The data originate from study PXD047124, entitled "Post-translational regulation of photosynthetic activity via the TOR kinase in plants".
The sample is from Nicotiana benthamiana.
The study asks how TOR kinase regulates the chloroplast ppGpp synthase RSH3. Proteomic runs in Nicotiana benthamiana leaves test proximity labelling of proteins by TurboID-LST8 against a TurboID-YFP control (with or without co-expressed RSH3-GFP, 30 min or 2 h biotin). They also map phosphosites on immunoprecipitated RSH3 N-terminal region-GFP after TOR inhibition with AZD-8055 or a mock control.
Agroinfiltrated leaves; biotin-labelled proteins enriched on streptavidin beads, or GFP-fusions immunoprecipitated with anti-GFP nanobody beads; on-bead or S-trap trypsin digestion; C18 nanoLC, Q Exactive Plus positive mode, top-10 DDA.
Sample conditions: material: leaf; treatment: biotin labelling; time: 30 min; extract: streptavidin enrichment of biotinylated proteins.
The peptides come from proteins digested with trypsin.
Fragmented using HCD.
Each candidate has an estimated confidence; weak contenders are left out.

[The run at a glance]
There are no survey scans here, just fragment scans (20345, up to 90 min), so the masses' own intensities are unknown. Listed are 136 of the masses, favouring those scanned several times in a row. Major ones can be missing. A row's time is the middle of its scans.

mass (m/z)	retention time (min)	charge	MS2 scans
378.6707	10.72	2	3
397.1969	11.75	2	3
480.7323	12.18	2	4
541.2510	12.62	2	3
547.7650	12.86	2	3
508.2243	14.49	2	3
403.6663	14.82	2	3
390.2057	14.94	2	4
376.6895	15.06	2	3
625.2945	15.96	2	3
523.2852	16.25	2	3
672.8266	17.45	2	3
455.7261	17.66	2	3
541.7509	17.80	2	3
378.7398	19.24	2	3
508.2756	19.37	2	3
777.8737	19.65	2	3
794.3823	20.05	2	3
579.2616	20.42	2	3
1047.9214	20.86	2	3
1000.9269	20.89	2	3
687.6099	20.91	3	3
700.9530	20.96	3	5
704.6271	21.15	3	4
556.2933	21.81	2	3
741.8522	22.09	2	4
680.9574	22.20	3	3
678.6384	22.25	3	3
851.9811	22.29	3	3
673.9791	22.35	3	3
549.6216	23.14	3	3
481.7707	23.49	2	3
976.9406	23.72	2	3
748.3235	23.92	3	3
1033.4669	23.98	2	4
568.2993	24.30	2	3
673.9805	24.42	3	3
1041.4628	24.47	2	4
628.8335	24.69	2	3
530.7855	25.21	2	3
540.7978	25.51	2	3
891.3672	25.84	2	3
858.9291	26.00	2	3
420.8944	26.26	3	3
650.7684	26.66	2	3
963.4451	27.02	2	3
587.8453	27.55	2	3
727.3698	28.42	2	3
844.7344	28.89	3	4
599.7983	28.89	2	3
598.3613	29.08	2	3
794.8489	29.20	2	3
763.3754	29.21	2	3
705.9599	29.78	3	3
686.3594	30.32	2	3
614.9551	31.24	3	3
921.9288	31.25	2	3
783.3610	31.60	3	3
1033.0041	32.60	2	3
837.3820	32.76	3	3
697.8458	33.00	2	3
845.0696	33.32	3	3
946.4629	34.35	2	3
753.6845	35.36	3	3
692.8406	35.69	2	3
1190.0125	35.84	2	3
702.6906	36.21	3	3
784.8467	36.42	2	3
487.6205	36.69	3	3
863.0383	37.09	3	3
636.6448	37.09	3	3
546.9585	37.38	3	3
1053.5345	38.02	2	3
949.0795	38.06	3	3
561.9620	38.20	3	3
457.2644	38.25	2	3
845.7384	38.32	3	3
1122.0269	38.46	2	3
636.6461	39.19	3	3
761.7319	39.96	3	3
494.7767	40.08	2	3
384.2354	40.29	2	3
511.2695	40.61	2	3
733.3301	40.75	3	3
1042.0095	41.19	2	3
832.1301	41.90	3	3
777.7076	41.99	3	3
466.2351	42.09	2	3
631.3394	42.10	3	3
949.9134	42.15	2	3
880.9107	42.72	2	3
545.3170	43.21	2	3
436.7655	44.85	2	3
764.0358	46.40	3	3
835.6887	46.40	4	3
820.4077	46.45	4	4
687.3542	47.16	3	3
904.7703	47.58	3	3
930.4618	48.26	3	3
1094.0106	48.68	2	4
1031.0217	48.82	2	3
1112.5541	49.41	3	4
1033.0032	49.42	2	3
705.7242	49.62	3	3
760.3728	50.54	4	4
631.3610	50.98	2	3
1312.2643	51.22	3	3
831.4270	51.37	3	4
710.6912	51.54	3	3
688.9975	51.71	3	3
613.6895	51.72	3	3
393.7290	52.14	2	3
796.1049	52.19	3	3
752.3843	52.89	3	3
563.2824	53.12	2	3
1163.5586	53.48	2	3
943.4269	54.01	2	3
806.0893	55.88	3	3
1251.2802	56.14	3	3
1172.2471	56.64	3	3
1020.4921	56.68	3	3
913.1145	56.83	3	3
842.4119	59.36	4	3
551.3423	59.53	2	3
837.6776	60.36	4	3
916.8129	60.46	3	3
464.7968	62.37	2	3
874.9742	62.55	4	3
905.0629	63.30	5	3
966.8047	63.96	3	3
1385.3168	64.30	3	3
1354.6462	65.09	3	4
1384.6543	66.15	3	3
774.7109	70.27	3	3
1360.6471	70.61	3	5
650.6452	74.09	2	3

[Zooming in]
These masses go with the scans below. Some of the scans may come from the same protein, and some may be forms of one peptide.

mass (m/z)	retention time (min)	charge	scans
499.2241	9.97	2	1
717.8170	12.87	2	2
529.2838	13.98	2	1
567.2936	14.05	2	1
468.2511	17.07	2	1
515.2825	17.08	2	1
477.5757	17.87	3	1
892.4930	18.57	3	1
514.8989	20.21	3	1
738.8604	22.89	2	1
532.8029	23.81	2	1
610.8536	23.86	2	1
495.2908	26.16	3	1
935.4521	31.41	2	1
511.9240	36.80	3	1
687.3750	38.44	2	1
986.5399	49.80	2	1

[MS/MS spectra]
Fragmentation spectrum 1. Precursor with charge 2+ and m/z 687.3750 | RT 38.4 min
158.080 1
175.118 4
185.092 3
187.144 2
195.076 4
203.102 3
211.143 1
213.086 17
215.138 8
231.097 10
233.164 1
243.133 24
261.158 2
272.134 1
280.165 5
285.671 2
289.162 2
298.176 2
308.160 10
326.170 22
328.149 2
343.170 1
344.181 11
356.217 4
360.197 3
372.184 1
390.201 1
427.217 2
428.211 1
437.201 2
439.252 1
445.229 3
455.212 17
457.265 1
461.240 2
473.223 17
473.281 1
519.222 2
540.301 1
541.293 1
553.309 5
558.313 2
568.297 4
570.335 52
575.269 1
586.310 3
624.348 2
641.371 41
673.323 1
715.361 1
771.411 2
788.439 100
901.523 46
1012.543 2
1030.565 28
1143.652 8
ID: ETLEIFAPLANR
Estimated probability: 99%
Close rivals: n/a
From: GTP diphosphokinase (LOC104242241, A0A1U7XXE4, Nicotiana sylvestris)
Identified fragments: y7 788.439, y5 570.335, y8 901.523, y6 641.371, y9 1030.565, int LE 243.133, b3-H2O 326.170, b4 473.223, b2-H2O 213.086, b4-H2O 455.212, b3 344.181, b2 231.097, y10 1143.652, int TL 215.138, y5-NH3 553.309, b5-H2O 568.297, int LEI 356.217, y1 175.118, a2 203.102, b5 586.310, a4 445.229, y3 360.197, int TL-CO 187.144, y7-NH3 771.411, a5 558.313, y6-NH3 624.348, int IF 261.158, int EIFA 461.240, y2 289.162, int EIF 390.201, b6-H2O 715.361, int PL 211.143, int TLEI 457.265, y2-NH3 272.134, y4 473.281, int IF-CO 233.164, y3-NH3 343.170

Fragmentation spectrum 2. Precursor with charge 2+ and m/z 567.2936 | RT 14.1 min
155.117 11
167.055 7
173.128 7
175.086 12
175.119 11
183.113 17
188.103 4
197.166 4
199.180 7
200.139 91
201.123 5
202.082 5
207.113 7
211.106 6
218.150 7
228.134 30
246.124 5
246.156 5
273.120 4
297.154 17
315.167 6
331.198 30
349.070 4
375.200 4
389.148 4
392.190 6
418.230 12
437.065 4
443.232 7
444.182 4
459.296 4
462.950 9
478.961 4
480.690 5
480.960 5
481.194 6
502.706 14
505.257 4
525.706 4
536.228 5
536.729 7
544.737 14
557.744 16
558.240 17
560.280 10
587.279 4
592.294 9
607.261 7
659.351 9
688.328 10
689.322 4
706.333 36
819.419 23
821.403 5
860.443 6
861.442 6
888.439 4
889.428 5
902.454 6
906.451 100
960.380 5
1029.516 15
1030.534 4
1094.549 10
ID: NLSINSSSPSK
Estimated probability: 99%
Close rivals: n/a
From: a variant or close relative of TOM1-like protein 2 (LOC104230321, A0A1U7X4J5, Nicotiana sylvestris)
Identified fragments: y9 906.451, a2 200.139, y7 706.333, b2 228.134, y3 331.198, y8 819.419, b3-H2O 297.154, int LS-H2O 183.113, y4 418.230, y7-H2O 688.328, y6 592.294, int LS-CO 173.128, b3 315.167, b2-NH3 211.106, int NS 202.082, int LS 201.123, y9-NH3 889.428, y9-H2O 888.439, y5 505.257

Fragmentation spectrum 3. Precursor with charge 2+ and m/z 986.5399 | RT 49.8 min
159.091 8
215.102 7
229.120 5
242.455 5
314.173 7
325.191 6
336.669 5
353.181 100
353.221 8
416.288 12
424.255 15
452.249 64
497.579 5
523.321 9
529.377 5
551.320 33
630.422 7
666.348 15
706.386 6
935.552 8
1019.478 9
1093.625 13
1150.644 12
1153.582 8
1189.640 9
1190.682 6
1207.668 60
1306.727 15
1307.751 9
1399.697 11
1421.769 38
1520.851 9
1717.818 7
ID: (pyro)-QLQVVDVGGGTGFTTLGIVK
Estimated probability: 99%
Close rivals: n/a
From: 2-methyl-6-phytyl-1,4-hydroquinone methyltransferase, chloroplastic-like (LOC104210164, A0A1U7UX01, Nicotiana sylvestris)
Identified fragments: b3 353.181, b4 452.249, y13 1207.668, y15 1421.769, b5 551.320, b6 666.348, y14 1306.727, a4 424.255, y11 1093.625, y4 416.288, y12 1150.644, y16 1520.851, a5 523.321, y13-H2O 1189.640, y9 935.552, int VVD 314.173, y6 630.422, int VD 215.102, a3 325.191, y5 529.377

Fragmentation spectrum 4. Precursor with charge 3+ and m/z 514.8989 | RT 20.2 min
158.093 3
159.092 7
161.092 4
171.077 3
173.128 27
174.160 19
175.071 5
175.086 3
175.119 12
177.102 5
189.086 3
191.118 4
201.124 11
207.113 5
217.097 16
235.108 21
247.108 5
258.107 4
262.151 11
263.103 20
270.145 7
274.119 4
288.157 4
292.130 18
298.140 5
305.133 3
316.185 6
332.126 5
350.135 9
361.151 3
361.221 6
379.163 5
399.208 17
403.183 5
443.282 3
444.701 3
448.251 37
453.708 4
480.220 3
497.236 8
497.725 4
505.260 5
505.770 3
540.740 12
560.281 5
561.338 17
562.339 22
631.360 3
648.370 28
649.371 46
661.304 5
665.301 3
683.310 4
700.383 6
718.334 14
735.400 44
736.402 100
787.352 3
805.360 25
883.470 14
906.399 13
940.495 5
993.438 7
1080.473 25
ID: FDSISSTSGFDHSR
Estimated probability: 99%
Close rivals: n/a
From: Epidermal growth factor receptor substrate 15-like 1 (LOC104247590, A0A1U7YCY5, Nicotiana sylvestris)
Identified fragments: y7 805.360, y10 1080.473, a2 235.108, b2 263.103, int SGF 292.130, y3 399.208, y6 718.334, y8 906.399, y1 175.119, y10 2+ 540.740, y2 262.151, b3 350.135, int SIS-H2O 270.145, y9 993.438, b3-H2O 332.126, y7 2+ 403.183, y5 661.304, y8 2+ 453.708, int SIS 288.157, int SGF-H2O 274.119, y8-H2O 2+ 444.701, y1-NH3 158.093, y7-H2O 787.352

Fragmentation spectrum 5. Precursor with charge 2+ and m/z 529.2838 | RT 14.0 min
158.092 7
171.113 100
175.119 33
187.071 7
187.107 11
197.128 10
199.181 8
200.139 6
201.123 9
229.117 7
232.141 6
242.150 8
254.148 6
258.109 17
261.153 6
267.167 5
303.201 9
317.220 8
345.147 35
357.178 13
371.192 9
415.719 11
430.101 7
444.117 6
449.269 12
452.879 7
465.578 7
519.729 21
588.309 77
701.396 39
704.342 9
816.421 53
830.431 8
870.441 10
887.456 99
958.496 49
ID: VAADLGNNGVK
Estimated probability: 99%
Close rivals: n/a
From: Protein vip1 isoform X1 (LOC104231293, A0A1U7X6P6, Nicotiana sylvestris)
Identified fragments: b2 171.113, y9 887.456, y6 588.309, y8 816.421, y10 958.496, y7 701.396, int AAD 258.109, b4 357.178, y9-NH3 870.441, y3 303.201, int DL-CO 201.123, int AADL 371.192, b3 242.150, int DL 229.117, int AD 187.071

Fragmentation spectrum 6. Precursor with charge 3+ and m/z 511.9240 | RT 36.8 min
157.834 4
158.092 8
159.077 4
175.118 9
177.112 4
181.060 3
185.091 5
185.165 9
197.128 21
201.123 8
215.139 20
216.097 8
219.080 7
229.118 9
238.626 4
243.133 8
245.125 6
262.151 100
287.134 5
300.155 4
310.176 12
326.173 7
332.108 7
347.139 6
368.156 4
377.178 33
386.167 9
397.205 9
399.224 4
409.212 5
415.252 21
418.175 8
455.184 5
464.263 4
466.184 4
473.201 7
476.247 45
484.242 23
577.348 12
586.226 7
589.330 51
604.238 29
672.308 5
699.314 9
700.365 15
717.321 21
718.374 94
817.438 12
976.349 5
ID: MSQAADLVELVDSR
Estimated probability: 99%
Close rivals: n/a
From: Biotin carboxyl carrier protein of acetyl-CoA carboxylase (LOC104239501, A0A1U7XZP5, Nicotiana sylvestris)
Identified fragments: y2 262.151, y6 718.374, y5 589.330, y4 476.247, y3 377.178, b6 604.238, b7 717.321, int EL-CO 215.139, y6-H2O 700.365, y7 817.438, int DL 229.118, y1 175.118, b7-H2O 699.314, int QAAD 386.167, y1-NH3 158.092, b4 418.175, int SQ 216.097, int EL 243.133, int DL-CO 201.123, b6-H2O 586.226, b2 219.080, b3 347.139, y2-NH3 245.125, int SQA 287.134, int ADLV 399.224, y4 2+ 238.626, int ADL 300.155

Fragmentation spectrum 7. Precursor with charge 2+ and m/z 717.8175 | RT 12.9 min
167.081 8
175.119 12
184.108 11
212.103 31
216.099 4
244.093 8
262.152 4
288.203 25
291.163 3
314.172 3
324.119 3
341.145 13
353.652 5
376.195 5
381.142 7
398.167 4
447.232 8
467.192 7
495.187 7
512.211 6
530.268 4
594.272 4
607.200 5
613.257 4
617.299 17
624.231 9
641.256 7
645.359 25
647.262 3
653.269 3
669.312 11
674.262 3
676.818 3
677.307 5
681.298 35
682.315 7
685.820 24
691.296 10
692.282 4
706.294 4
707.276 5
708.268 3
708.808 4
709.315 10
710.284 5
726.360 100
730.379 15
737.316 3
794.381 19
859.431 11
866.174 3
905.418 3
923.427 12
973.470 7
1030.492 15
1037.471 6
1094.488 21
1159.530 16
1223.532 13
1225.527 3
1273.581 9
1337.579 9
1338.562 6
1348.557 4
ID: PNEGNEISM(ox)ANSR
Estimated probability: 99%
Close rivals: n/a
From: Ribosomal protein L19 (LOC104224431, A0A1U7WJF7, Nicotiana sylvestris)
Identified fragments: y6 681.298, b2 212.103, precursor-CH4SO 2+ 685.820, y10 1094.488, y7 794.381, y6-CH4SO 617.299, y11-CH4SO 1159.530, y10-CH4SO 1030.492, y11 1223.532, b3 341.145, y8 923.427, y1 175.119, a2 184.108, y8-CH4SO 859.431, y12 1337.579, b6-NH3 624.231, y12-CH4SO 1273.581, y4 447.232, b5-NH3 495.187, y9-CH4SO 973.470, b6 641.256, b4-NH3 381.142, b5 512.211, y9 1037.471, y3 376.195, y5-CH4SO 530.268, y2 262.152, b4 398.167, a6 613.257, precursor-H2O 2+ 708.808, y5 594.272, b3-NH3 324.119, y8-H2O 905.418, b7-NH3 737.316

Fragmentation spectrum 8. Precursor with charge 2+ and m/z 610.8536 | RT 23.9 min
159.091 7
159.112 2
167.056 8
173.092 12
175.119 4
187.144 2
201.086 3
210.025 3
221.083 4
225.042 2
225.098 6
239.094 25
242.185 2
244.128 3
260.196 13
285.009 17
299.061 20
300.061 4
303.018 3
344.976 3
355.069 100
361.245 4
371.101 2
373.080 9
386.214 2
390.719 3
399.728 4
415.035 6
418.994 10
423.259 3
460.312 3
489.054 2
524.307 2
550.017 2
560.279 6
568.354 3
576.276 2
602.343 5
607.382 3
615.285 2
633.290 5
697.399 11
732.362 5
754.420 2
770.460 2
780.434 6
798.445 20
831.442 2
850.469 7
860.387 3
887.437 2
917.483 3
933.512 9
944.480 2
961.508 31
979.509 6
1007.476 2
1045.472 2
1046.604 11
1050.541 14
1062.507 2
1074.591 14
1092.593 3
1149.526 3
ID: RVQLAETYLK
Estimated probability: 99%
Close rivals: n/a
From: Ribulose bisphosphate carboxylase/oxygenase activase 2, chloroplastic (RCA, Q40565, Nicotiana tabacum)
Identified fragments: b8 961.508, b7 798.445, b9 1074.591, y2 260.196, b6 697.399, a8 933.512, b7-H2O 780.434, precursor-NH3 2+ 602.343, b7 2+ 399.728, b7-H2O 2+ 390.719, b5 568.354, y3 423.259, y4 524.307, b8-NH3 944.480, y2-H2O 242.185
Probably mixed in: TAAENEFVTLK (2+), giving b2 173.092, b3 244.128, y3 361.245, y4 460.312, y5 607.382, y7 850.469, y8 979.509, y9 1050.541

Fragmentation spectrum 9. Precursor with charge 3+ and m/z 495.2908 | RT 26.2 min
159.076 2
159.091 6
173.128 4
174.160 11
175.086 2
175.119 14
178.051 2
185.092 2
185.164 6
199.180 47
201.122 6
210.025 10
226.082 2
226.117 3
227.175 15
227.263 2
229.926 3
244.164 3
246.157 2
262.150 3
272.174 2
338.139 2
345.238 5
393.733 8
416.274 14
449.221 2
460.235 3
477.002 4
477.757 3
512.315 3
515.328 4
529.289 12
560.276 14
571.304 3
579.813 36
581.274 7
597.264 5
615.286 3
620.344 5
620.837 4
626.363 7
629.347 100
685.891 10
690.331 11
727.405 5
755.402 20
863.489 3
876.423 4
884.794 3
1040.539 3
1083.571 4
ID: unassigned

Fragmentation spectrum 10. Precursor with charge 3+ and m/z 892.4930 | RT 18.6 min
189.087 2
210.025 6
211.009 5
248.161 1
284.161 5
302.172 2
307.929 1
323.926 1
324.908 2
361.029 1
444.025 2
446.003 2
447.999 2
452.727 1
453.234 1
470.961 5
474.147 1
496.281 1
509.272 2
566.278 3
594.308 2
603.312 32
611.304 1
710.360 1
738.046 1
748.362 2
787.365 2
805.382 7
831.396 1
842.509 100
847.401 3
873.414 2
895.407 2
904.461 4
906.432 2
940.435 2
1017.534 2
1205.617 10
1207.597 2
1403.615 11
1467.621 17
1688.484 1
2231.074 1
ID: not identified

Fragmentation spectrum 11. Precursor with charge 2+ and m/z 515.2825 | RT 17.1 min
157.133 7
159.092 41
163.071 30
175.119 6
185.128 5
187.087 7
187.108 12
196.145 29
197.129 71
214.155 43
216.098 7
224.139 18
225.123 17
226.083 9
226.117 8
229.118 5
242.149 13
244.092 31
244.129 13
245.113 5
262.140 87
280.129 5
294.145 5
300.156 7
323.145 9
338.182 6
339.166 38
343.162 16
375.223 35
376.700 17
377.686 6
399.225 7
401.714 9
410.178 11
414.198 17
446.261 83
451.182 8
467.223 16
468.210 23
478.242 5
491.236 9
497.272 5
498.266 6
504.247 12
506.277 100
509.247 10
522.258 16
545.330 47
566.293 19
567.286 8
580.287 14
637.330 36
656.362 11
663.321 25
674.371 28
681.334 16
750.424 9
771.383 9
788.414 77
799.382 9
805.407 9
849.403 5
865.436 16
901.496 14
ID: QLNEVAIDK
Estimated probability: 99%
Close rivals: n/a
From: Biotin carboxyl carrier protein of acetyl-CoA carboxylase (LOC104239501, A0A1U7XZP5, Nicotiana sylvestris)
Identified fragments: precursor-H2O 2+ 506.277, y2 262.140, y4 446.261, y7 788.414, y5 545.330, a2 214.155, b3-NH3 339.166, b6-H2O 637.330, y3 375.223, int NE 244.092, y6 674.371, b4-NH3 468.210, b5-H2O 566.293, b2-H2O 224.139, int NEVA 414.198, b2-NH3 225.123, b4-H2O 467.223, int NEV 343.162, b8-H2O 865.436, y8 901.496, y2-H2O 244.129, b2 242.149, y6-H2O 656.362, y7-NH3 771.383, int NE-H2O 226.083, int NE-CO 216.098, int EVA 300.156, int AI-CO 157.133, int VAID 399.225, b3-H2O 338.182, y2-NH3 245.113, int EV 229.118, int AI 185.128

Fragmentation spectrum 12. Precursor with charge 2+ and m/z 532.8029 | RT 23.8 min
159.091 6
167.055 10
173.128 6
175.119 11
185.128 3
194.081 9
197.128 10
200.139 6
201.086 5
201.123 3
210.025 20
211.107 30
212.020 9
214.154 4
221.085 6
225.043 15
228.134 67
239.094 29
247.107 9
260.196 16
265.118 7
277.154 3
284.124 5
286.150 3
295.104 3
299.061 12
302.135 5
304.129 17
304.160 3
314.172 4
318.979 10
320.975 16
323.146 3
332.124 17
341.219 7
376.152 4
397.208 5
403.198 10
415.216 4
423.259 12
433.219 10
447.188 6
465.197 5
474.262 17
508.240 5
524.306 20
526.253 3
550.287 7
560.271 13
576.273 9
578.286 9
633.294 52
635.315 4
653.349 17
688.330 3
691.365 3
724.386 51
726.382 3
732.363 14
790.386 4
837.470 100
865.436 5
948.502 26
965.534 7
Compared with scan 8, the neutral mass is about 156.10 Da lighter. Recurring here: scan 8's y2, y3 and y4.
ID: VQLAETYLK
Estimated probability: 99%
Close rivals: n/a
From: Ribulose bisphosphate carboxylase/oxygenase activase 2, chloroplastic (RCA, Q40565, Nicotiana tabacum)
Identified fragments: y7 837.470, b2 228.134, y6 724.386, b2-NH3 211.107, y8-NH3 948.502, y4 524.306, y8-H2O 2+ 474.262, y5 653.349, y2 260.196, y3 423.259, int TY-H2O 247.107, b3 341.219, y8 965.534, int TY 265.118, a2 200.139, int AET 302.135, int AETY 465.197, int AET-H2O 284.124, int AE 201.086, int LAET 415.216, int LAE 314.172, int LA 185.128, int YL 277.154

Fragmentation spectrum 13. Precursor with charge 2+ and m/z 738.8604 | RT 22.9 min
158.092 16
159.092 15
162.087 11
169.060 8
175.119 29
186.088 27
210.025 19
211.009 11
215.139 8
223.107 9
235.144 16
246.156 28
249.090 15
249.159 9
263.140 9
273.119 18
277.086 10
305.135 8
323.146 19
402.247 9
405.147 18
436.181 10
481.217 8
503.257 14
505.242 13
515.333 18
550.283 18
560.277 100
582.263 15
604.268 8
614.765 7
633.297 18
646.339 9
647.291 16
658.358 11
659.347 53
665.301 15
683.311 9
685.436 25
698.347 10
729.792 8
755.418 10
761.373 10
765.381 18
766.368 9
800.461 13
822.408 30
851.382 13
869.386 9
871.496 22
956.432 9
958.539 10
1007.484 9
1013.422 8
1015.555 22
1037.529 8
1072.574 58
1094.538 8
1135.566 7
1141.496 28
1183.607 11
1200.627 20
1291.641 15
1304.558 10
ID: M(ox)EQGGSADGILQVR
Estimated probability: 99%
Close rivals: n/a
From: Epidermal growth factor receptor substrate 15-like 1 (LOC104247590, A0A1U7YCY5, Nicotiana sylvestris)
Identified fragments: y11 1072.574, y1 175.119, y6 685.436, y10 1015.555, y8 871.496, y12 1200.627, y4 515.333, b3 405.147, int GGSA 273.119, y1-NH3 158.092, a2 249.090, y7 800.461, y12-NH3 1183.607, b2 277.086, y9 958.539, y3 402.247

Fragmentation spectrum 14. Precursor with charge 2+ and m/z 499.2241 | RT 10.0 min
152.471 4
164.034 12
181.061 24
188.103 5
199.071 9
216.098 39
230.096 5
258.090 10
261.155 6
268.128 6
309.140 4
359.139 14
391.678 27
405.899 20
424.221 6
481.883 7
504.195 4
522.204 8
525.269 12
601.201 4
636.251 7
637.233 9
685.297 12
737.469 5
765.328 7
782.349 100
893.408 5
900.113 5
ID: SQPC(cam)TYNK
Estimated probability: 99%
Close rivals: n/a
From: H(+)-exporting diphosphatase (LOC107774827, A0A1S3YD88, Nicotiana tabacum)
Identified fragments: y6 782.349, b2 216.098, y6 2+ 391.678, int PC(cam)T 359.139, y5 685.297, y4 525.269, int PC(cam) 258.090, b2-NH3 199.071, int PC(cam)TY 522.204, y6-NH3 765.328, y3 424.221, y2 261.155, int PC(cam)-CO 230.096, a2 188.103

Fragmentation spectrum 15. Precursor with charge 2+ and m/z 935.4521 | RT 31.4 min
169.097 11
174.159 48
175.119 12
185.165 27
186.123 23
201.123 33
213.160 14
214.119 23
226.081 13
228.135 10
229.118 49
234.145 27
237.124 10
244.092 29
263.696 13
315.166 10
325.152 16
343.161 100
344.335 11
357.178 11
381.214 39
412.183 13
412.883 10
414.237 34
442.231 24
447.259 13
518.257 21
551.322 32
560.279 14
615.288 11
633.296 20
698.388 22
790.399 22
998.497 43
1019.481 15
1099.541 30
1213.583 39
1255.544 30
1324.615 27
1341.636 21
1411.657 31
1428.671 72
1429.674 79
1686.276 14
ID: VENVSQNTGNEFGLFSK
Estimated probability: 99%
Close rivals: n/a
From: Phospate transporter (LOC107828779, Q9ST22, Nicotiana tabacum)
Identified fragments: b3 343.161, y13 13C 1429.674, y13 1428.671, b2 229.118, y9 998.497, y11 1213.583, y3 381.214, a4 414.237, a2 201.123, y5 551.322, y13-NH3 1411.657, y10 1099.541, int EN 244.092, y2 234.145, y12-NH3 1324.615, b4 442.231, int NV-CO 186.123, int NV 214.119, y6 698.388, y12 1341.636, b3-H2O 325.152, int EN-H2O 226.081, a3 315.166

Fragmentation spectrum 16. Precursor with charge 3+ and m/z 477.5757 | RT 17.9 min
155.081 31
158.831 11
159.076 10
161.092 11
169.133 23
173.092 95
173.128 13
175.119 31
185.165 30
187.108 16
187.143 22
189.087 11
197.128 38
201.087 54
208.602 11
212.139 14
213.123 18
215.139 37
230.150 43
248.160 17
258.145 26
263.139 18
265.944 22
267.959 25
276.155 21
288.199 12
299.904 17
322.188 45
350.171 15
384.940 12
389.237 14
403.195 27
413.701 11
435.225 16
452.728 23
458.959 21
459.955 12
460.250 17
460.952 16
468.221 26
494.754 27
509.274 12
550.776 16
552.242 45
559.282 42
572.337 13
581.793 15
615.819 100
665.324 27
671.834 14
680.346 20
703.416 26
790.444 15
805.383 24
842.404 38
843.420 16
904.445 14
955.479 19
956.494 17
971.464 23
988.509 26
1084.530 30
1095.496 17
ID: AELENERAELEK
Estimated probability: 99%
Close rivals: n/a
From: Nuclear matrix constituent protein 1-like protein isoform X1 (LOC104233303, A0A1U7X2D8, Nicotiana sylvestris)
Identified fragments: y10 2+ 615.819, a2 173.092, b2 201.087, y9 2+ 559.282, b7 842.404, y8 2+ 494.754, y8 988.509, y2-H2O 258.145, y8-NH3 971.464, y2 276.155, y11 2+ 680.346, y3 389.237, y11-NH3 2+ 671.834

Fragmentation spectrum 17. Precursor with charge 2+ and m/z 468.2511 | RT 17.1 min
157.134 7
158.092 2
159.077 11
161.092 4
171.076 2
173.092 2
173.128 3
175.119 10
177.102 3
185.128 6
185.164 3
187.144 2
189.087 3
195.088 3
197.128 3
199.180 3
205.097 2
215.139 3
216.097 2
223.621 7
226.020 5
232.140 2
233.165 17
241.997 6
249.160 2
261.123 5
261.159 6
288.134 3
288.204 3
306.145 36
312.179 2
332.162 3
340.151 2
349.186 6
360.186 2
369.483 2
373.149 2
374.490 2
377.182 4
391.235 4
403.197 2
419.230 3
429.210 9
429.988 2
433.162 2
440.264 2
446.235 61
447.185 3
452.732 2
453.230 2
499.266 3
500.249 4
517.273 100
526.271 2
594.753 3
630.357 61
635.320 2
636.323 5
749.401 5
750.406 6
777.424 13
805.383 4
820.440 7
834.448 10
ID: TGFIAPSSR
Estimated probability: 99%
Close rivals: n/a
From: a variant or close relative of Probable cyclic nucleotide-gated ion channel 5 (LOC104235224, A0A1U7XJW8, Nicotiana sylvestris)
Identified fragments: y5 517.273, y4 446.235, y6 630.357, b3 306.145, int FI-CO 233.165, y7 777.424, b2 159.077, y8 834.448, y1 175.119, y4-NH3 429.210, int IA-CO 157.134, y4 2+ 223.621, y3 349.186, int IA 185.128, int FI 261.159, y5-NH3 500.249, a4 391.235, int GF-CO 177.102, b4 419.230, y5-H2O 499.266, b3-H2O 288.134, y1-NH3 158.092, int GF 205.097

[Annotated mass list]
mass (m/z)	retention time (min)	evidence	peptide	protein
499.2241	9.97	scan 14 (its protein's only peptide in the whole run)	SQPC(cam)TYNK	H(+)-exporting diphosphatase (A0A1S3YD88) (rests on one peptide)
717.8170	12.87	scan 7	PNEGNEISM(ox)ANSR	Ribosomal protein L19 (A0A1U7WJF7)
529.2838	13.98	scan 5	VAADLGNNGVK	Protein vip1 isoform X1 (A0A1U7X6P6)
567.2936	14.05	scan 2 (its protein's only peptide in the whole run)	NLSINSSSPSK	a variant or close relative of TOM1-like protein 2 (A0A1U7X4J5) (rests on one peptide)
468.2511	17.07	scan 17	TGFIAPSSR	a variant or close relative of Probable cyclic nucleotide-gated ion channel 5 (A0A1U7XJW8)
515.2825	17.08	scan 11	QLNEVAIDK	Biotin carboxyl carrier protein of acetyl-CoA carboxylase (A0A1U7XZP5)
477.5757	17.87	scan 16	AELENERAELEK	Nuclear matrix constituent protein 1-like protein isoform X1 (A0A1U7X2D8)
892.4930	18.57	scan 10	not assigned	-
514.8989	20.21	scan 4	FDSISSTSGFDHSR	Epidermal growth factor receptor substrate 15-like 1 (A0A1U7YCY5)
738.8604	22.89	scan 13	M(ox)EQGGSADGILQVR	Epidermal growth factor receptor substrate 15-like 1 (A0A1U7YCY5)
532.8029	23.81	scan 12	VQLAETYLK	RCA
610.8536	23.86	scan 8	RVQLAETYLK	RCA
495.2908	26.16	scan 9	not assigned	-
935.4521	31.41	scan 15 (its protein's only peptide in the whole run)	VENVSQNTGNEFGLFSK	Phospate transporter (Q9ST22) (rests on one peptide)
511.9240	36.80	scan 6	MSQAADLVELVDSR	Biotin carboxyl carrier protein of acetyl-CoA carboxylase (A0A1U7XZP5)
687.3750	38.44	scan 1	ETLEIFAPLANR	GTP diphosphokinase (A0A1U7XXE4)
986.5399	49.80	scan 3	(pyro)-QLQVVDVGGGTGFTTLGIVK	2-methyl-6-phytyl-1,4-hydroquinone methyltransferase, chloroplastic-like (A0A1U7UX01)

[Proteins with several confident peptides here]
- Scans 4 and 13: 2 peptides of Epidermal growth factor receptor substrate 15-like 1 (LOC104247590, A0A1U7YCY5, Nicotiana sylvestris). These scans cover residues 647-660 and 939-952 of its 987 residues.
- Scans 6 and 11: 2 peptides of Biotin carboxyl carrier protein of acetyl-CoA carboxylase (LOC104239501, A0A1U7XZP5, Nicotiana sylvestris). These scans cover residues 59-67 and 99-112 of its 260 residues.
- Scans 8 and 12: 2 peptides of Ribulose bisphosphate carboxylase/oxygenase activase 2, chloroplastic (RCA, Q40565, Nicotiana tabacum). These scans cover residues 413-422 of its 439 residues.